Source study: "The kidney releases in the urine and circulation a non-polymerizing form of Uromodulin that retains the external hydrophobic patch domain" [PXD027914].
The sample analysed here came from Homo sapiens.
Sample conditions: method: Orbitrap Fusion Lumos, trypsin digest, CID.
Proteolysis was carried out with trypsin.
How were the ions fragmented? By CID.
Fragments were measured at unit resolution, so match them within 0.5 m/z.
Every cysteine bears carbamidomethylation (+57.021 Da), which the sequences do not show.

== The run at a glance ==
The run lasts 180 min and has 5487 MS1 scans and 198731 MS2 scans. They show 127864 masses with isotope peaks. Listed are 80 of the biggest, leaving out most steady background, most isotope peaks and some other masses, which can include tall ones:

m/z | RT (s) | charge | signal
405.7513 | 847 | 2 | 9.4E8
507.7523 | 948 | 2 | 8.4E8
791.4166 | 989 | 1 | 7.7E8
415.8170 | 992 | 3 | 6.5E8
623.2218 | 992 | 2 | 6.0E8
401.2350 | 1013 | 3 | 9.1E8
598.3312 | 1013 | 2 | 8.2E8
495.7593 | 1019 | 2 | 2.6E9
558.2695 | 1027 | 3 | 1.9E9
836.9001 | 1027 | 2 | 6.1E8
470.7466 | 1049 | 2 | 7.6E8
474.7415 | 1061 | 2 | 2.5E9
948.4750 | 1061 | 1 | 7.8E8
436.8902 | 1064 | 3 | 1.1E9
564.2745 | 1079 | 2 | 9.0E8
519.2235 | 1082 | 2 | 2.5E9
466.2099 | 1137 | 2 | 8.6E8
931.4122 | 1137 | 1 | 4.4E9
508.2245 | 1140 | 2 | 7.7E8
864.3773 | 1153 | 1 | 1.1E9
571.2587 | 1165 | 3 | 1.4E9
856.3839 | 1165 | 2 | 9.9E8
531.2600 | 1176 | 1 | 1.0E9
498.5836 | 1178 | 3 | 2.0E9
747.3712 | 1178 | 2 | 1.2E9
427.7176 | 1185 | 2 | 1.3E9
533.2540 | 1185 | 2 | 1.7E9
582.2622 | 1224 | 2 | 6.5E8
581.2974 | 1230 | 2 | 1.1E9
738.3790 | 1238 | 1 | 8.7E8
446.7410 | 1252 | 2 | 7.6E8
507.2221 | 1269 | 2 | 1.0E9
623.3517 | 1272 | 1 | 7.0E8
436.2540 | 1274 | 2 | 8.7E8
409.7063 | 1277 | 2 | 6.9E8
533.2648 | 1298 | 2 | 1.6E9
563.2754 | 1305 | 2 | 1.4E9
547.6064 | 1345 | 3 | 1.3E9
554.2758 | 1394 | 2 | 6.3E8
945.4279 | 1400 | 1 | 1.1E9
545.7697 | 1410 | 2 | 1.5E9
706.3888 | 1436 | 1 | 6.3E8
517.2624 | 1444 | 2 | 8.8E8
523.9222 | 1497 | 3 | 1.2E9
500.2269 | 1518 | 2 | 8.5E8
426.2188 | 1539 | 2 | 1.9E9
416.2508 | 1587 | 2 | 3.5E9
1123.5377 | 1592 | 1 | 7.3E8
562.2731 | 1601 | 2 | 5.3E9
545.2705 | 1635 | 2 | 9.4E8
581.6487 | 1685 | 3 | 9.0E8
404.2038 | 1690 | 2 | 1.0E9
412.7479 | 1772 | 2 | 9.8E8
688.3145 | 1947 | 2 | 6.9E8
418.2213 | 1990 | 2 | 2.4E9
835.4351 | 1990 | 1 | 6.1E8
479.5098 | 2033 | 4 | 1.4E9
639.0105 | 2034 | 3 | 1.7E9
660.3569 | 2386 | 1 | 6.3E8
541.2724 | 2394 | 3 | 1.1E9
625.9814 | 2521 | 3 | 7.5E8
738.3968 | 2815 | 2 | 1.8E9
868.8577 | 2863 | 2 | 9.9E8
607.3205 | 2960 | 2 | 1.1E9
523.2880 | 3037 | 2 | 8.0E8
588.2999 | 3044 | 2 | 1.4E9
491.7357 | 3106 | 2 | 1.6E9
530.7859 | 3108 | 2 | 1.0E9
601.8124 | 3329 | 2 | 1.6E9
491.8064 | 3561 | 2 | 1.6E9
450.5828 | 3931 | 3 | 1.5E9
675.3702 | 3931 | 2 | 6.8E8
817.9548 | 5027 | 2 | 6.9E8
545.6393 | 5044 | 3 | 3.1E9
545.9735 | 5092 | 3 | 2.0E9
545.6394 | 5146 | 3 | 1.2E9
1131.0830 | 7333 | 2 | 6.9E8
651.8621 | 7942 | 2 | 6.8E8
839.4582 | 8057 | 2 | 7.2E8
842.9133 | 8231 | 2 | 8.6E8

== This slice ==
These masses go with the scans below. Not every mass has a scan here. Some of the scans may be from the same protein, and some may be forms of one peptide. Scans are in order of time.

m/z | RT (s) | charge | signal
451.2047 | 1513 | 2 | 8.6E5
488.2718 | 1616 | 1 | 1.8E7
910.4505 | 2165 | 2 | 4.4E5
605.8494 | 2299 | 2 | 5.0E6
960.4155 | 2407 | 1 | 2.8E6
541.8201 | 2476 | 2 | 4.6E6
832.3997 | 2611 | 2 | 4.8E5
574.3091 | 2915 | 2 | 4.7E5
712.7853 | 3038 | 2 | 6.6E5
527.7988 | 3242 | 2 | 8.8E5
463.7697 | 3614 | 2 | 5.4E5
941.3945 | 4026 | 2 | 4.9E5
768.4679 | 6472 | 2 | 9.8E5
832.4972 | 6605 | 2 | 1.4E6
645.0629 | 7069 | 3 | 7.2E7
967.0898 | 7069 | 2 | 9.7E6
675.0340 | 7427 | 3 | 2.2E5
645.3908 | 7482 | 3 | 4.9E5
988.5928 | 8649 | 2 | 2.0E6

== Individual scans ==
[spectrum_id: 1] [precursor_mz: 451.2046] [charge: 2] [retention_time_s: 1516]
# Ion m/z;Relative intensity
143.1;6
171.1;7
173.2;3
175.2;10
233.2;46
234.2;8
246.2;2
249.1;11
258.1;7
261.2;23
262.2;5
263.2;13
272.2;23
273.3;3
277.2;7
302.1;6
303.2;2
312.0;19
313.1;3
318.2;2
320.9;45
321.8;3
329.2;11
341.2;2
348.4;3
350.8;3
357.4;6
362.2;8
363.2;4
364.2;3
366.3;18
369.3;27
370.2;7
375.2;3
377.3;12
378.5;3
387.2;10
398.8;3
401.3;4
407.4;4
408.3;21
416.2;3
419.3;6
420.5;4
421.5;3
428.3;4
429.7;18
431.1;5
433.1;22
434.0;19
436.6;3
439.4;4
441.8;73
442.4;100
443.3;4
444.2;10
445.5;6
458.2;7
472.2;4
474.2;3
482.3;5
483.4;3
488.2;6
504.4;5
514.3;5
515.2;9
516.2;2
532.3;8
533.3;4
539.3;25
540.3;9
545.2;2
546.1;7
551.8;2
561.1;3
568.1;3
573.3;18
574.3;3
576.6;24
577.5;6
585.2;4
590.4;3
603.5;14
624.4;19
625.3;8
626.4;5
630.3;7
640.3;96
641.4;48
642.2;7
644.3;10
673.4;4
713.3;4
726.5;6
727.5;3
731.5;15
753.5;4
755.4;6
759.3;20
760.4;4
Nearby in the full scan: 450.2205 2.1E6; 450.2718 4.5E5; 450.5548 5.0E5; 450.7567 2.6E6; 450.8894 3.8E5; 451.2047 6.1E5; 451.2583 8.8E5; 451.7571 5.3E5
Assignments: 175.2 -> y1, 272.2 -> y2, 387.2 -> y3, 458.2 -> y4, 573.3 -> y5, 644.3 -> y6, 759.3 -> y7, 143.1 -> b1, 258.1 -> b2, 329.2 -> b3, 444.2 -> b4, 515.2 -> b5, 630.3 -> b6, 369.3 -> y3-H2O, 442.4 -> prec-H2O++, 516.2 -> b5 isotope, 574.3 -> y5 isotope, 760.4 -> y7 isotope
Candidates, best first:
1. [+43.0058]-VDADADPR - highly likely, 85%
Source protein: Monocyte differentiation antigen CD14 (CD14, P08571)

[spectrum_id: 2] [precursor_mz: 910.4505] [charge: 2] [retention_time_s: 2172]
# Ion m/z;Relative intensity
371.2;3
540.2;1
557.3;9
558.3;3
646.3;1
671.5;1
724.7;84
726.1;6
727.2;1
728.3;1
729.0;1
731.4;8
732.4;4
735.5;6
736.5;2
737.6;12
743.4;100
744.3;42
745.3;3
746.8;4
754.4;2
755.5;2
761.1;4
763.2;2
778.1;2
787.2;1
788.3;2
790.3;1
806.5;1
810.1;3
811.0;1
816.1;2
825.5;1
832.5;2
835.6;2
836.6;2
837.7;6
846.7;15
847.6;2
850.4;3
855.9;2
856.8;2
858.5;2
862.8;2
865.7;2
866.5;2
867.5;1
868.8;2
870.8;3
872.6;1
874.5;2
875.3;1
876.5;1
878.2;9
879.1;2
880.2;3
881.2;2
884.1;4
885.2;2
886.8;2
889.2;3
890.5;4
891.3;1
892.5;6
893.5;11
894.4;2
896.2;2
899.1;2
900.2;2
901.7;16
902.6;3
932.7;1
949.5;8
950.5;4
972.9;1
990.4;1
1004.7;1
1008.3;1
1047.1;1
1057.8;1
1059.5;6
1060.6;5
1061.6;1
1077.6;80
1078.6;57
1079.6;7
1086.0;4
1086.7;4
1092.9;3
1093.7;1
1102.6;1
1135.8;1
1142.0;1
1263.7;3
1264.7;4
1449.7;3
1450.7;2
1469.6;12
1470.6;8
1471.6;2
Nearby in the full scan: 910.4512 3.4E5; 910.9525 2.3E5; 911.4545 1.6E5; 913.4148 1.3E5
Assignments: 1077.6 -> y9, 1263.7 -> y11, 1449.7 -> y13, 371.2 -> b3, 557.3 -> b5, 743.4 -> b7, 737.6 -> b13++, 1059.5 -> y9-H2O, 901.7 -> prec-H2O++, 558.3 -> b5 isotope, 744.3 -> b7 isotope, 1078.6 -> y9 isotope, 1450.7 -> y13 isotope
Candidates, best first:
1. RVDADADPRQYADTVK - highly likely, 90%
Source protein: Monocyte differentiation antigen CD14 (CD14, P08571)

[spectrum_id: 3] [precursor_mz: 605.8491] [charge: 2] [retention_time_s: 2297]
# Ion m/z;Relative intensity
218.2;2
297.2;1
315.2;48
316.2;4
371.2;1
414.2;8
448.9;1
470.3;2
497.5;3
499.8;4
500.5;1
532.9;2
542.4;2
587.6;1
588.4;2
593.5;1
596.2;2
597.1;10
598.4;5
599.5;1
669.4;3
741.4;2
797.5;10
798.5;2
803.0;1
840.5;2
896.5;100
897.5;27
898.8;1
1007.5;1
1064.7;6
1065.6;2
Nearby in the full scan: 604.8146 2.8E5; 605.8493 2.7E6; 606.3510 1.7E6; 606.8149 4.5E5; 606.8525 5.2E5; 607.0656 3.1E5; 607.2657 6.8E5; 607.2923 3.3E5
Assignments: 218.2 -> y2, 315.2 -> y3, 414.2 -> y4, 542.4 -> y5, 371.2 -> b3, 470.3 -> b4, 598.4 -> b6, 669.4 -> b7, 797.5 -> b8, 896.5 -> b9, 497.5 -> b10++, 1064.7 -> b11, 532.9 -> b11++, 596.2 -> y6-NH3, 597.1 -> prec-H2O++, 599.5 -> b6 isotope, 798.5 -> b8 isotope, 897.5 -> b9 isotope, 1065.6 -> b11 isotope
Candidates, best first:
1. RLTVGAAQVPAQ - almost certain, 99%
Source protein: Monocyte differentiation antigen CD14 (CD14, P08571)

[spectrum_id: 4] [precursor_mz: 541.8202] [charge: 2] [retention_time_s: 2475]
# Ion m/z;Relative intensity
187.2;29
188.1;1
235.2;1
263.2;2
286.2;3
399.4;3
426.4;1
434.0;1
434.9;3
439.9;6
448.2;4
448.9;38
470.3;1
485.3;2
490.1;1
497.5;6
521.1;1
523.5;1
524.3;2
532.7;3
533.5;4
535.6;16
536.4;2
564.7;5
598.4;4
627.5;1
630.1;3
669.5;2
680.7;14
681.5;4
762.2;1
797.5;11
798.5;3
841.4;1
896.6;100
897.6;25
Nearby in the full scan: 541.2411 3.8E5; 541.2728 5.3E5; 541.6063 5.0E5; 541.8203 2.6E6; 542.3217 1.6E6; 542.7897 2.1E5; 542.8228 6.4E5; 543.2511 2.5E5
Relative to scan 3, the neutral mass is about 128.06 Da lighter. Shared peaks include scan 3's b4, b6, b7, b8, b9 and b10++. Shifted by that mass: that scan's y3 to 187.2 (y2 here), y4 to 286.2 (y3 here).
Assignments: 187.2 -> y2, 286.2 -> y3, 485.3 -> y5, 470.3 -> b4, 598.4 -> b6, 669.5 -> b7, 797.5 -> b8, 399.4 -> b8++, 896.6 -> b9, 448.9 -> b9++, 497.5 -> b10++, 798.5 -> b8 isotope, 897.6 -> b9 isotope
Candidates, best first:
1. RLTVGAAQVPA - almost certain, 99%
Source protein: Monocyte differentiation antigen CD14 (CD14, P08571)

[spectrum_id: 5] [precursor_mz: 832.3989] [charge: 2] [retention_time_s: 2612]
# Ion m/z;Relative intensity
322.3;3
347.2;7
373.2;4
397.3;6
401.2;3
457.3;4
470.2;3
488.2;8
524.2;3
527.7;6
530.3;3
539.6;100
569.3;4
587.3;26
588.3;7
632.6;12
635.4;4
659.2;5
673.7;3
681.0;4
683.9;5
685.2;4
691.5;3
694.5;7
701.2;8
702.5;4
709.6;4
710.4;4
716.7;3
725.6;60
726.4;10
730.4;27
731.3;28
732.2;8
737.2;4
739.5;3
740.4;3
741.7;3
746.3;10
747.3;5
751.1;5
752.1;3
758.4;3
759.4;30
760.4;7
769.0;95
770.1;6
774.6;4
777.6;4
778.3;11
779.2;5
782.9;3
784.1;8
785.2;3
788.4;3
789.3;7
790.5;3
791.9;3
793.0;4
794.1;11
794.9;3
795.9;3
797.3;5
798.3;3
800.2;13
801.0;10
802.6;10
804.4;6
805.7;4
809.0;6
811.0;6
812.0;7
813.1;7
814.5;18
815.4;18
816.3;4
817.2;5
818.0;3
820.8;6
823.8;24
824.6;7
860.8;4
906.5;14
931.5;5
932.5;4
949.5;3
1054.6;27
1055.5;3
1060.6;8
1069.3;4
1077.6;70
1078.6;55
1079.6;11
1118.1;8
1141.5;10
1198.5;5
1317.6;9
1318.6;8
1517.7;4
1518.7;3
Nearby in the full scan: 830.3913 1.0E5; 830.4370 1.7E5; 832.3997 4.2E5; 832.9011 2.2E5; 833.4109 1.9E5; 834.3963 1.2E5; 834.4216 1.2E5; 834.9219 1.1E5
Relative to scan 2, the neutral mass is about 156.10 Da lighter. Recurring here: scan 2's y9. Shifted by that mass: scan 2's b5 to 401.2 (b4 here), b7 to 587.3 (b6 here).
Assignments: 347.2 -> y3, 1077.6 -> y9, 539.6 -> y9++, 632.6 -> y11++, 725.6 -> y13++, 401.2 -> b4, 587.3 -> b6, 1317.6 -> b12, 1517.7 -> b14, 759.4 -> b14++, 1060.6 -> y9-NH3, 569.3 -> b6-H2O, 373.2 -> a4, 588.3 -> b6 isotope, 1078.6 -> y9 isotope, 1318.6 -> b12 isotope, 1518.7 -> b14 isotope
Candidates, best first:
1. VDADADPRQYADTVK - almost certain, 99%
Source protein: Monocyte differentiation antigen CD14 (CD14, P08571)

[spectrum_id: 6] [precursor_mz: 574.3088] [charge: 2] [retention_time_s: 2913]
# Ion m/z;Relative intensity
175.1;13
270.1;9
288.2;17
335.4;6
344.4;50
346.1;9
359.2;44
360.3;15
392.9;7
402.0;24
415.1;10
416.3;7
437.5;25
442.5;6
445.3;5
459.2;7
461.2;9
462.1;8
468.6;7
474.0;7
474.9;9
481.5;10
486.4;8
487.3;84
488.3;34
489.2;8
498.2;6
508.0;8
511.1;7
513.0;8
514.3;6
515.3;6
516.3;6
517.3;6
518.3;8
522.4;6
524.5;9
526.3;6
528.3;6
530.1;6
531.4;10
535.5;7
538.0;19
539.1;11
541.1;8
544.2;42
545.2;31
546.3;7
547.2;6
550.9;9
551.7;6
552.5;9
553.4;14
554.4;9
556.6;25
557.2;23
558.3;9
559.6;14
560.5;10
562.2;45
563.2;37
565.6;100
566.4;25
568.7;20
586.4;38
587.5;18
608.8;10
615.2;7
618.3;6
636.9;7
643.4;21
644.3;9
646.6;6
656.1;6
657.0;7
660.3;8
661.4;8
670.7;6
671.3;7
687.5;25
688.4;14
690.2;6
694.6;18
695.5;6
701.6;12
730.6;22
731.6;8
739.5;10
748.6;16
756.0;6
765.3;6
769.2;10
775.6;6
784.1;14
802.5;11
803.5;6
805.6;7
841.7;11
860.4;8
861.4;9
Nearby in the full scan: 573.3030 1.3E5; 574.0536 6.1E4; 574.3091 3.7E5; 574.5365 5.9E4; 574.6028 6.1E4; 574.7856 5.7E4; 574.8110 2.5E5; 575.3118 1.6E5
Assignments: 175.1 -> y1, 288.2 -> y2, 359.2 -> y3, 487.3 -> y4, 586.4 -> y5, 687.5 -> y6, 344.4 -> y6++, 802.5 -> y7, 402.0 -> y7++, 437.5 -> y8++, 346.1 -> b3, 461.2 -> b4, 562.2 -> b5, 860.4 -> b8, 544.2 -> b5-H2O, 643.4 -> b6-H2O, 565.6 -> prec-H2O++, 360.3 -> y3 isotope, 488.3 -> y4 isotope, 587.5 -> y5 isotope, 688.4 -> y6 isotope, 803.5 -> y7 isotope
Candidates, best first:
1. [-17.0265]-QYADTVKALR - almost certain, 99%
Source protein: Monocyte differentiation antigen CD14 (CD14, P08571)

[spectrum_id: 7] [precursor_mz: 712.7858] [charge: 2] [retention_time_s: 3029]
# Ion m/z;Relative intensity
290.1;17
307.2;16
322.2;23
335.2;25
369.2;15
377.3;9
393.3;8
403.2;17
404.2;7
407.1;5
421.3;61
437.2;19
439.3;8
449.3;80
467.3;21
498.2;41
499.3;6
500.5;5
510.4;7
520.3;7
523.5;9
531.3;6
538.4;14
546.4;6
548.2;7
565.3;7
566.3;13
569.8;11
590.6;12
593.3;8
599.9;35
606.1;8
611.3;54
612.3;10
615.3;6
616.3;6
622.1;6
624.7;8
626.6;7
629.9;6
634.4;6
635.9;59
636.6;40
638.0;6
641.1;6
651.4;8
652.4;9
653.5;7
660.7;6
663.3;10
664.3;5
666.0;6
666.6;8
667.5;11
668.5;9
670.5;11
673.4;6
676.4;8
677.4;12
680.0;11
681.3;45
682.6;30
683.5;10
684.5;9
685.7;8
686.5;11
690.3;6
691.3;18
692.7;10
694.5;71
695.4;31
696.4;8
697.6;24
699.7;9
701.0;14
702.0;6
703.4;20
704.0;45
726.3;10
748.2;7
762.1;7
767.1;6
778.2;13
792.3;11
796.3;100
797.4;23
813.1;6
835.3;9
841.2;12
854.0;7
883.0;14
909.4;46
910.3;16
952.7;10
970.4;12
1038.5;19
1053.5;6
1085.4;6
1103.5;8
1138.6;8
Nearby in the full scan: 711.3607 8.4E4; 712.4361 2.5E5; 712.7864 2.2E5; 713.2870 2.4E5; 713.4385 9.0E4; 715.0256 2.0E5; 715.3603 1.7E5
Assignments: 322.2 -> y2, 437.2 -> y3, 566.3 -> y4, 681.3 -> y5, 796.3 -> y6, 909.4 -> y7, 1038.5 -> y8, 599.9 -> y9++, 1103.5 -> b9, 548.2 -> y4-H2O, 663.3 -> y5-H2O, 369.2 -> b3-H2O, 498.2 -> b4-H2O, 611.3 -> b5-H2O, 726.3 -> b6-H2O, 841.2 -> b7-H2O, 970.4 -> b8-H2O, 1085.4 -> b9-H2O, 704.0 -> prec-H2O++, 499.3 -> b4-H2O isotope, 612.3 -> b5-H2O isotope, 797.4 -> y6 isotope, 910.3 -> y7 isotope
Candidates, best first:
1. EPCELDDEDFR - almost certain, 99%
Source protein: Monocyte differentiation antigen CD14 (CD14, P08571)

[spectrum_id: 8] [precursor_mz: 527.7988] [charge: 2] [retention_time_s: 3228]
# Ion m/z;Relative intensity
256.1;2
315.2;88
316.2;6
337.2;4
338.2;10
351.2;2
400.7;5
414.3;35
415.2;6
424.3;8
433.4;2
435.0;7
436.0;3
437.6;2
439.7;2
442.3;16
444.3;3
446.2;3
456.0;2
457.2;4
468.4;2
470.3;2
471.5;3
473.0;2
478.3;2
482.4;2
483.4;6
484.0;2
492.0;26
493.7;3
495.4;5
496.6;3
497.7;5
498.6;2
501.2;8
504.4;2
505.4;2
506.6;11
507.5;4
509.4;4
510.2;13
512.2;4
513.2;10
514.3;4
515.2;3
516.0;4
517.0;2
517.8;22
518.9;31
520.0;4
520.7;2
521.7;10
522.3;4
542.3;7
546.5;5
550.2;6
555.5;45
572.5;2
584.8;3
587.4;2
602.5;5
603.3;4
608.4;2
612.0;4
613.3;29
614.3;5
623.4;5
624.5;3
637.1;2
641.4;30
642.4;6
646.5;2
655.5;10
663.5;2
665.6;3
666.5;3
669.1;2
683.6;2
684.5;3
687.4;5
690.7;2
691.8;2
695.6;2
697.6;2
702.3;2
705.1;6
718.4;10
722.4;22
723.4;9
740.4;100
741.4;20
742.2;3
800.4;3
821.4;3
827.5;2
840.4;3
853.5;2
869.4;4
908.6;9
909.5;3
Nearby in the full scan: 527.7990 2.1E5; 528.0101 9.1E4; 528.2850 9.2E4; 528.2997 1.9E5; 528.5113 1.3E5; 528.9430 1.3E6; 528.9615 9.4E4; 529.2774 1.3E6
Compared with scan 3, the neutral mass is about 156.10 Da lighter. The peaks in common include that scan's y3, y4 and y5. Shifted by that mass: scan 3's b6 to 442.3 (b5 here), b7 to 513.2 (b6 here), b8 to 641.4 (b7 here), b9 to 740.4 (b8 here), b11 to 908.6 (b10 here).
Assignments: 315.2 -> y3, 414.3 -> y4, 542.3 -> y5, 613.3 -> y6, 684.5 -> y7, 741.4 -> y8, 442.3 -> b5, 513.2 -> b6, 641.4 -> b7, 740.4 -> b8, 908.6 -> b10, 623.4 -> b7-H2O, 722.4 -> b8-H2O, 518.9 -> prec-H2O++, 415.2 -> y4 isotope, 514.3 -> b6 isotope, 614.3 -> y6 isotope, 642.4 -> b7 isotope, 742.2 -> y8 isotope, 909.5 -> b10 isotope
Candidates, best first:
1. LTVGAAQVPAQ - almost certain, 99%
Source protein: Monocyte differentiation antigen CD14 (CD14, P08571)

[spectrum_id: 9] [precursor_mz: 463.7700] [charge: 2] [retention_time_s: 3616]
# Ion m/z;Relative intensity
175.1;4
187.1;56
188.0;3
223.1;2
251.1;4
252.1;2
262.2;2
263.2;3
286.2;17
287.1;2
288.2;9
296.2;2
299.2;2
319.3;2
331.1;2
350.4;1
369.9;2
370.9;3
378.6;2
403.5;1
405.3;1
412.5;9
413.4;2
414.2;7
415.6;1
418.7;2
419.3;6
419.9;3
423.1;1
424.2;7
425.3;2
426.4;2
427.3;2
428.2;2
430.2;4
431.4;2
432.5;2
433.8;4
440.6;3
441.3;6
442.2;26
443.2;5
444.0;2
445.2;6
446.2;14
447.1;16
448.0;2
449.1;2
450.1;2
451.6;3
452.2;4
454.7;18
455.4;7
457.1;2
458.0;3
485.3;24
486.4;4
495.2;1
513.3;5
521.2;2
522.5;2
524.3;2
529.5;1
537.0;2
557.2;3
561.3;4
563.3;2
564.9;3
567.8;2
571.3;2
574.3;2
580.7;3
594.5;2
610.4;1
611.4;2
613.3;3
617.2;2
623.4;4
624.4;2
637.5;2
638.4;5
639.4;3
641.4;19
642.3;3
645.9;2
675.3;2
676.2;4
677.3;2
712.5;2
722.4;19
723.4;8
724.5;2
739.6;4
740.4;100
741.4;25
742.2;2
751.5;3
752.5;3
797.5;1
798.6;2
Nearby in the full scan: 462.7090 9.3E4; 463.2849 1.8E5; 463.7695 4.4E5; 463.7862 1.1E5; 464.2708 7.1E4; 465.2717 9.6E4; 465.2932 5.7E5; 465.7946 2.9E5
Against scan 8, the neutral mass is about 128.06 Da lighter. The peaks in common include that scan's b5, b6, b7 and b8. Shifted by that mass: scan 8's y5 to 414.2 (y4 here), y6 to 485.3 (y5 here), y8 to 613.3 (y7 here).
Assignments: 414.2 -> y4, 485.3 -> y5, 613.3 -> y7, 442.2 -> b5, 513.3 -> b6, 641.4 -> b7, 740.4 -> b8, 296.2 -> b3-H2O, 424.2 -> b5-H2O, 623.4 -> b7-H2O, 722.4 -> b8-H2O, 187.1 -> y2 or a2, 286.2 -> a3 or y3, 454.7 -> prec-H2O++, 425.3 -> b5-H2O isotope, 443.2 -> b5 isotope, 486.4 -> y5 isotope, 642.3 -> b7 isotope, 741.4 -> b8 isotope
Candidates, best first:
1. LTVGAAQVPA - almost certain, 99%
Source protein: Monocyte differentiation antigen CD14 (CD14, P08571)

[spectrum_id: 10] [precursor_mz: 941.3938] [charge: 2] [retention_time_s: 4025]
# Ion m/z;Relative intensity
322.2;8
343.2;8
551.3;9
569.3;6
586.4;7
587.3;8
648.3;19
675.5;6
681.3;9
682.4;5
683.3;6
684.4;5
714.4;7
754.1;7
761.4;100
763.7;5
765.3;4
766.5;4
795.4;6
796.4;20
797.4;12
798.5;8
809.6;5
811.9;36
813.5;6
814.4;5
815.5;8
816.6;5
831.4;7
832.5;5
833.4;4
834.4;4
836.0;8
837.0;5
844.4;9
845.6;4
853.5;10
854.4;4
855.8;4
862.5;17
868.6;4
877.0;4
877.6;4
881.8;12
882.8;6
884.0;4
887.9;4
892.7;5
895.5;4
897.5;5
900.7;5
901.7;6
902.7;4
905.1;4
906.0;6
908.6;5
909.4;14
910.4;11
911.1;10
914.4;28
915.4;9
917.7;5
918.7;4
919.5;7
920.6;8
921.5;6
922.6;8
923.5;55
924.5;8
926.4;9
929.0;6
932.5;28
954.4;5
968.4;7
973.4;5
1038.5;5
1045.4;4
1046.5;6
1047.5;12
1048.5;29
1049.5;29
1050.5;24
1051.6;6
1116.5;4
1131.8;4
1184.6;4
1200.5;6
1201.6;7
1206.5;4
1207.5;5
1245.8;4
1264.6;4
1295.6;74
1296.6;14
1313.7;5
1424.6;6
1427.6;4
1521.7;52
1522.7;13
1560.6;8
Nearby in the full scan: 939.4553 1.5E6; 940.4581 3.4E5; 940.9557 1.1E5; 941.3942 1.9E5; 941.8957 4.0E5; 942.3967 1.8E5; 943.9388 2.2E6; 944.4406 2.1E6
Compared with scan 7, the neutral mass is about 457.22 Da heavier. Shared peaks include that scan's y2, y5, y6, y7 and y8. Moved by the same mass: that scan's b9 to 1560.6 (b14 here).
Assignments: 322.2 -> y2, 681.3 -> y5, 796.4 -> y6, 909.4 -> y7, 1038.5 -> y8, 1295.6 -> y10, 648.3 -> y10++, 1424.6 -> y11, 1521.7 -> y12, 761.4 -> y12++, 811.9 -> y13++, 862.5 -> y14++, 587.3 -> b6, 844.4 -> b8, 973.4 -> b9, 1201.6 -> b11, 1560.6 -> b14, 853.5 -> y14-H2O++, 343.2 -> b4-H2O, 569.3 -> b6-H2O, 1427.6 -> b13-H2O, 932.5 -> prec-H2O++, 682.4 -> y5 isotope, 797.4 -> y6 isotope, 1296.6 -> y10 isotope, 1522.7 -> y12 isotope
Candidates, best first:
1. SATTPEPCELDDEDFR - almost certain, 99%
Source protein: Monocyte differentiation antigen CD14 (CD14, P08571)

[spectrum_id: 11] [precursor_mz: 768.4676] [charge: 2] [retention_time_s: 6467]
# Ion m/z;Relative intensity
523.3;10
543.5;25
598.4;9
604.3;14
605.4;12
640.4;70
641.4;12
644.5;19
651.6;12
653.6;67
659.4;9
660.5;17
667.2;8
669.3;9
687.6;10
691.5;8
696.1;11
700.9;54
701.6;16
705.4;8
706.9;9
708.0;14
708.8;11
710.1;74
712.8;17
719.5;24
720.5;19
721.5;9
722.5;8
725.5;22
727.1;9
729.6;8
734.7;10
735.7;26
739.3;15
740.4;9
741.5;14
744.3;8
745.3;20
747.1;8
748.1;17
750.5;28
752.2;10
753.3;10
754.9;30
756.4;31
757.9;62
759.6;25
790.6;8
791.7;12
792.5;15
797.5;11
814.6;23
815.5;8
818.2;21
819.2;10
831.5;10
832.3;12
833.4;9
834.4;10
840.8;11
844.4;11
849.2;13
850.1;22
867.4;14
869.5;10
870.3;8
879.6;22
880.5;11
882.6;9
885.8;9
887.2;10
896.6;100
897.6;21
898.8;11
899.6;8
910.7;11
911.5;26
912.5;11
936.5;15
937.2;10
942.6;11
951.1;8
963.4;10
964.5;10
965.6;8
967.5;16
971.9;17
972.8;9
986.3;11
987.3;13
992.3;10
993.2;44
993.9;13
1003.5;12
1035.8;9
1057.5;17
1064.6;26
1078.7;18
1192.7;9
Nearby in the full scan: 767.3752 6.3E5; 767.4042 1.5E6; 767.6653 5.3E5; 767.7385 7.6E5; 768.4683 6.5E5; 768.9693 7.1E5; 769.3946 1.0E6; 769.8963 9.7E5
Compared with scan 3, this peptide measures about 325.24 Da heavier. Recurring here: that scan's b6, b7, b8, b9 and b11. Shifted by that mass: that scan's y3 to 640.4 (y6 here).
Assignments: 640.4 -> y6, 598.4 -> b6, 669.3 -> b7, 797.5 -> b8, 896.6 -> b9, 1064.6 -> b11, 1192.7 -> b12, 653.6 -> b13++, 710.1 -> b14++, 759.6 -> prec-H2O++, 641.4 -> y6 isotope, 897.6 -> b9 isotope
Candidates, best first:
1. RLTVGAAQVPAQLLV - almost certain, 99%
Source protein: Monocyte differentiation antigen CD14 (CD14, P08571)

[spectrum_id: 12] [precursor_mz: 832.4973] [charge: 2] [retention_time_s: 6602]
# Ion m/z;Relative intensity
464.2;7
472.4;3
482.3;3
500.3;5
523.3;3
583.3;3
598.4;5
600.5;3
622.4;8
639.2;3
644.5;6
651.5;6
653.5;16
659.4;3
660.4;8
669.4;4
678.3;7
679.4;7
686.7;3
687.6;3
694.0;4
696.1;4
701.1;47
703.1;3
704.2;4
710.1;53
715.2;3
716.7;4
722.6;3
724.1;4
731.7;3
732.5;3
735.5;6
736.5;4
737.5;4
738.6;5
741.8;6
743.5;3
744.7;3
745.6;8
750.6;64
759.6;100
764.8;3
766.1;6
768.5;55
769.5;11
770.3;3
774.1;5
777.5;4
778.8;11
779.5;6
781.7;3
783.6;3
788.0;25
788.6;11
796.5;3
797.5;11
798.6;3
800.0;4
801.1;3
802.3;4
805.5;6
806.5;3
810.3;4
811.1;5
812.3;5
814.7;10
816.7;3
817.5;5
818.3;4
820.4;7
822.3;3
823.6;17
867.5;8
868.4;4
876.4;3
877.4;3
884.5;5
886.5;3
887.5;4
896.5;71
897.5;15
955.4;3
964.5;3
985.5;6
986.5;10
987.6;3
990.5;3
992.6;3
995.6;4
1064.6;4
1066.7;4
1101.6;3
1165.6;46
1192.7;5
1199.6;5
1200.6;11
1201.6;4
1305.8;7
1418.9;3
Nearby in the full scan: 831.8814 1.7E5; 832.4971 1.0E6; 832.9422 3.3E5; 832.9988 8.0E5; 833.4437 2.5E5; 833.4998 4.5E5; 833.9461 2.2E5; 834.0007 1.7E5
Relative to scan 11, this peptide measures about 128.06 Da heavier. The peaks in common include that scan's b6, b7, b8, b9, b11, b12 and b14++. Moved by the same mass: scan 11's y6 to 768.5 (y8 here).
Assignments: 472.4 -> y5, 600.5 -> y6, 768.5 -> y8, 867.5 -> y9, 995.6 -> y10, 1066.7 -> y11, 598.4 -> b6, 669.4 -> b7, 797.5 -> b8, 896.5 -> b9, 1064.6 -> b11, 1192.7 -> b12, 1305.8 -> b13, 1418.9 -> b14, 710.1 -> b14++, 759.6 -> b15++, 788.0 -> b16++, 583.3 -> y6-NH3, 651.5 -> b7-H2O, 779.5 -> b8-H2O, 701.1 -> b14-H2O++, 750.6 -> b15-H2O++, 653.5 -> b13++ or y7-H2O, 823.6 -> prec-H2O++, 769.5 -> y8 isotope, 798.6 -> b8 isotope, 868.4 -> y9 isotope, 897.5 -> b9 isotope
Candidates, best first:
1. RLTVGAAQVPAQLLVGA - almost certain, 99%
Source protein: Monocyte differentiation antigen CD14 (CD14, P08571)

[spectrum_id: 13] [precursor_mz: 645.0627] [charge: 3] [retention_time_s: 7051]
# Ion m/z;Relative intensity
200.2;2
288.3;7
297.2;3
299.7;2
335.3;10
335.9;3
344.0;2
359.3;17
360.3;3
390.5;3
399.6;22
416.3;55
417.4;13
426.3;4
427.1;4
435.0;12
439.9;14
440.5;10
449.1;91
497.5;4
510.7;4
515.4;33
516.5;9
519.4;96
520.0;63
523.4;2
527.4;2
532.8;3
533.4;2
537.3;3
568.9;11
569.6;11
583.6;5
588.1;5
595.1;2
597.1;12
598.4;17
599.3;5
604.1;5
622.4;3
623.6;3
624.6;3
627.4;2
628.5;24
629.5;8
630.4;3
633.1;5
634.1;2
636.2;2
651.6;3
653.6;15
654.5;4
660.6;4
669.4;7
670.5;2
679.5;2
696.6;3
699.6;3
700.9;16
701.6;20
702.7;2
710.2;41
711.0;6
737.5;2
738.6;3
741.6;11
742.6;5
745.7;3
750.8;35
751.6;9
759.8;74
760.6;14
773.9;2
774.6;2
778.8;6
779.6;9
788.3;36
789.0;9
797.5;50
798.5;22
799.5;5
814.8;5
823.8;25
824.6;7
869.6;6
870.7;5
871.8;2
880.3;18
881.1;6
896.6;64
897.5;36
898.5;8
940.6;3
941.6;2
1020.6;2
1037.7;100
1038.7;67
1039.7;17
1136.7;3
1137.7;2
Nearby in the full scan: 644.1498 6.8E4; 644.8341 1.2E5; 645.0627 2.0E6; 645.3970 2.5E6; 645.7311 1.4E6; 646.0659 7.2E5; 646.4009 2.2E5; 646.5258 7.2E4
Compared with scan 12, the neutral mass is about 269.19 Da heavier. The peaks in common include scan 12's b6, b7, b8, b9, b14++, b15++ and b16++. Shifted by that mass: that scan's y5 to 741.6 (y7 here), y6 to 869.6 (y8 here), y8 to 1037.7 (y10 here), y9 to 1136.7 (y11 here).
Assignments: 288.3 -> y2, 359.3 -> y3, 416.3 -> y4, 515.4 -> y5, 628.5 -> y6, 741.6 -> y7, 869.6 -> y8, 940.6 -> y9, 1037.7 -> y10, 519.4 -> y10++, 1136.7 -> y11, 568.9 -> y11++, 633.1 -> y12++, 527.4 -> b5, 598.4 -> b6, 669.4 -> b7, 335.3 -> b7++, 797.5 -> b8, 399.6 -> b8++, 896.6 -> b9, 449.1 -> b9++, 597.1 -> b12++, 653.6 -> b13++, 710.2 -> b14++, 759.8 -> b15++, 788.3 -> b16++, 439.9 -> b9-H2O++, 700.9 -> b14-H2O++, 823.8 -> b17++ or y17-H2O++, 880.3 -> b18++ or y18-H2O++, 360.3 -> y3 isotope, 417.4 -> y4 isotope, 516.5 -> y5 isotope, 599.3 -> b6 isotope, 629.5 -> y6 isotope, 670.5 -> b7 isotope, 742.6 -> y7 isotope, 798.5 -> b8 isotope, 897.5 -> b9 isotope, 1038.7 -> y10 isotope, 1137.7 -> y11 isotope
Candidates, best first:
1. RLTVGAAQVPAQLLVGALR - almost certain, 99%
Source protein: Monocyte differentiation antigen CD14 (CD14, P08571)

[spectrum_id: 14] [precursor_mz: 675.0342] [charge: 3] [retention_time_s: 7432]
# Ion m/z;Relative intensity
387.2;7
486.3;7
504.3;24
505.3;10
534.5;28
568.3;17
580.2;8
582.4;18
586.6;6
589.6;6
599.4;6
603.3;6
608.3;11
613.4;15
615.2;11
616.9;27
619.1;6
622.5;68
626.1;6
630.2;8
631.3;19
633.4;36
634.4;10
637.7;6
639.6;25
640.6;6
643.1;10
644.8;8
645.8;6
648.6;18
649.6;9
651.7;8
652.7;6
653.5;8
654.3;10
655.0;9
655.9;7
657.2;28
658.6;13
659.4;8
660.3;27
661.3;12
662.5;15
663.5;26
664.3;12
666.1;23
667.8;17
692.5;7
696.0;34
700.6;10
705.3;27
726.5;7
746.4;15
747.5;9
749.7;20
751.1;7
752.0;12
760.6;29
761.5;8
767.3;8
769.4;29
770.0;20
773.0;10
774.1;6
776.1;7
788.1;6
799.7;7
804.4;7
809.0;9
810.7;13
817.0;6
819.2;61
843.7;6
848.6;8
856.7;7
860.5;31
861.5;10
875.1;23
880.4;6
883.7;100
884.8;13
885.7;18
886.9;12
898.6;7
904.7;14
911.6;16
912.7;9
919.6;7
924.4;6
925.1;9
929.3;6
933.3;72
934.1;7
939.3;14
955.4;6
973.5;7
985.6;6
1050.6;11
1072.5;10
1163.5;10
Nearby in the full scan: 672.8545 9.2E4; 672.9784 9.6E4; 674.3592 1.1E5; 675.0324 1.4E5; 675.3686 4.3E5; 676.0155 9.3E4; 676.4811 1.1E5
Assignments: 504.3 -> y4, 633.4 -> y5, 746.4 -> y6, 860.5 -> y7, 973.5 -> y8, 580.2 -> y11++, 648.6 -> y12++, 769.4 -> y14++, 819.2 -> y15++, 883.7 -> y16++, 933.3 -> y17++, 622.5 -> y17+++, 387.2 -> b4, 615.2 -> b6, 1050.6 -> b11, 1163.5 -> b12, 582.4 -> b12++, 696.0 -> b14++, 809.0 -> b16++, 939.3 -> b18++, 639.6 -> b13++ or y12-H2O++, 760.6 -> b15++ or y14-H2O++, 505.3 -> y4 isotope, 634.4 -> y5 isotope, 747.5 -> y6 isotope, 861.5 -> y7 isotope
Candidates, best first:
1. SAVEVEIHAGGLNLEPFLK - almost certain, 99%
Source protein: Monocyte differentiation antigen CD14 (CD14, P08571)

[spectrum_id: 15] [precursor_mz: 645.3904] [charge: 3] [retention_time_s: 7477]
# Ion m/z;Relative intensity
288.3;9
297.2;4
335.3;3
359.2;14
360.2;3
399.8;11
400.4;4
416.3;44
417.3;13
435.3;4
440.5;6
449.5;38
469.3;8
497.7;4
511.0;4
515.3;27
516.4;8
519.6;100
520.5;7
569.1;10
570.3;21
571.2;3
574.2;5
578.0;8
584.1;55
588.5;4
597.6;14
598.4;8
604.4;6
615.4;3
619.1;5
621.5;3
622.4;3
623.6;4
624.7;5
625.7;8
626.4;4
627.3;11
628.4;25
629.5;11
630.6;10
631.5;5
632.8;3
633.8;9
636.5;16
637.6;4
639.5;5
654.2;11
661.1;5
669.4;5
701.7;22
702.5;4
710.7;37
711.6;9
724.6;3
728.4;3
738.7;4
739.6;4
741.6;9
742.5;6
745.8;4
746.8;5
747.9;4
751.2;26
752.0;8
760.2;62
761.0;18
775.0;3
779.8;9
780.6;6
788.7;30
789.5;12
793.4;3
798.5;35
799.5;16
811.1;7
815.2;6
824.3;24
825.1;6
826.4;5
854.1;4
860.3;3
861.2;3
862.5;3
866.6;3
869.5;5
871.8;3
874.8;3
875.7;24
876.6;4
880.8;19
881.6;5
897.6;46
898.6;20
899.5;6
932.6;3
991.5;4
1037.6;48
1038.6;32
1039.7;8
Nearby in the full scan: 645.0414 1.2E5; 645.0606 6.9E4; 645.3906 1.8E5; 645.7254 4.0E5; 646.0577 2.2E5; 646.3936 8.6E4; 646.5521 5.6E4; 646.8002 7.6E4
Compared with scan 13, this peptide measures about 0.98 Da heavier. The peaks in common include that scan's y4, y5, y6, y7, y8, y10, y10++ and y11++.
Assignments: 288.3 -> y2, 359.2 -> y3, 416.3 -> y4, 515.3 -> y5, 628.4 -> y6, 741.6 -> y7, 869.5 -> y8, 1037.6 -> y10, 519.6 -> y10++, 569.1 -> y11++, 798.5 -> b8, 399.8 -> b8++, 897.6 -> b9, 449.5 -> b9++, 597.6 -> b12++, 654.2 -> b13++, 710.7 -> b14++, 760.2 -> b15++, 788.7 -> b16++, 824.3 -> b17++ or y17-H2O++, 880.8 -> b18++ or y18-H2O++, 360.2 -> y3 isotope, 417.3 -> y4 isotope, 516.4 -> y5 isotope, 629.5 -> y6 isotope, 799.5 -> b8 isotope, 898.6 -> b9 isotope, 1038.6 -> y10 isotope
Candidates, best first:
1. RLTVGAAQ[+0.9840]VPAQLLVGALR - almost certain, 98%
Source protein: Monocyte differentiation antigen CD14 (CD14, P08571)

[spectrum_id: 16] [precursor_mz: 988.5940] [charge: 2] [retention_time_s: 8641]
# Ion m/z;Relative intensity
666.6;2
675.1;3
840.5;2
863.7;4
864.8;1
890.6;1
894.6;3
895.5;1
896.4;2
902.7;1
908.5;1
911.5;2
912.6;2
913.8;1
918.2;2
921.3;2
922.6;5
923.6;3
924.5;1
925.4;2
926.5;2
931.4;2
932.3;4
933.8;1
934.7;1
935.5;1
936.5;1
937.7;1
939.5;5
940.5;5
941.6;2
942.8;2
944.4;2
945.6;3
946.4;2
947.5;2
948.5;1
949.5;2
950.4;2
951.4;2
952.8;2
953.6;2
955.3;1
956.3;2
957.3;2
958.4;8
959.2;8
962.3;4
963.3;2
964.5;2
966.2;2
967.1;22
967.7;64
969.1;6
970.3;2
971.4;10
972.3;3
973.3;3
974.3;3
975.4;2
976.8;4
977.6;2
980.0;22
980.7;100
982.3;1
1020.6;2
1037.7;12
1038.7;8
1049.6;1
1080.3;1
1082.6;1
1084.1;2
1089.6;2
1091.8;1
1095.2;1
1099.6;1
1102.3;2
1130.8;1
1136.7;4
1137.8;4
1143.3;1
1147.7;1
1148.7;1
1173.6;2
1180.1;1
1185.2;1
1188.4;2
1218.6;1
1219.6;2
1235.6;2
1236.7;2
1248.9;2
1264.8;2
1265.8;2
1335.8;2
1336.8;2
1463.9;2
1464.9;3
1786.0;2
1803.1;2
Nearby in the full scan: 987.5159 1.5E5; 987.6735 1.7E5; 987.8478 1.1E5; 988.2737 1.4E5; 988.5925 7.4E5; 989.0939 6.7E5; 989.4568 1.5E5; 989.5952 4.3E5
Assignments: 1037.7 -> y10, 1136.7 -> y11, 1335.8 -> y13, 1463.9 -> y15, 939.5 -> b9, 911.5 -> a9, 1038.7 -> y10 isotope
Candidates, best first:
1. [+43.0058]-RLTVGAAQVPAQLLVGALR - less likely, 35%
Source protein: Monocyte differentiation antigen CD14 (CD14, P08571), if the peptide is right

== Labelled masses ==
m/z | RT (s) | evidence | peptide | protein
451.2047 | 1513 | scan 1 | [+43.0058]-VDADADPR | CD14
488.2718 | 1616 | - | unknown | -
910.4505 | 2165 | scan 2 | RVDADADPRQYADTVK | CD14
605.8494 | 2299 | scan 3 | RLTVGAAQVPAQ | CD14
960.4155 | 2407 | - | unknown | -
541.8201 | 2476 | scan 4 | RLTVGAAQVPA | CD14
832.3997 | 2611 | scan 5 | VDADADPRQYADTVK | CD14
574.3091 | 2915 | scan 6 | [-17.0265]-QYADTVKALR | CD14
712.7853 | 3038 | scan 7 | EPCELDDEDFR | CD14
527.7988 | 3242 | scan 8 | LTVGAAQVPAQ | CD14
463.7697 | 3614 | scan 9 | LTVGAAQVPA | CD14
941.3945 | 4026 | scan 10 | SATTPEPCELDDEDFR | CD14
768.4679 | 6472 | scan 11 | RLTVGAAQVPAQLLV | CD14
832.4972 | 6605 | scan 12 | RLTVGAAQVPAQLLVGA | CD14
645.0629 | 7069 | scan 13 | RLTVGAAQVPAQLLVGALR | CD14
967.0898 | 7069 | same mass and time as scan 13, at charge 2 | RLTVGAAQVPAQLLVGALR | CD14
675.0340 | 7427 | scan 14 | SAVEVEIHAGGLNLEPFLK | CD14
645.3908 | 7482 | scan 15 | RLTVGAAQ[+0.9840]VPAQLLVGALR | CD14
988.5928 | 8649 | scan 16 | [+43.0058]-RLTVGAAQVPAQLLVGALR (only a guess) | CD14, if the peptide is right

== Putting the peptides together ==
- Scans 1, 2, 3, 4, 5, 6, 7, 8, 9, 10, 11, 12, 13, 14 and 15: 14 peptides of Monocyte differentiation antigen CD14 (CD14, P08571). These scans cover residues 18-33, 53-90 and 93-111 of its 375 residues. Scan 16 may belong here too.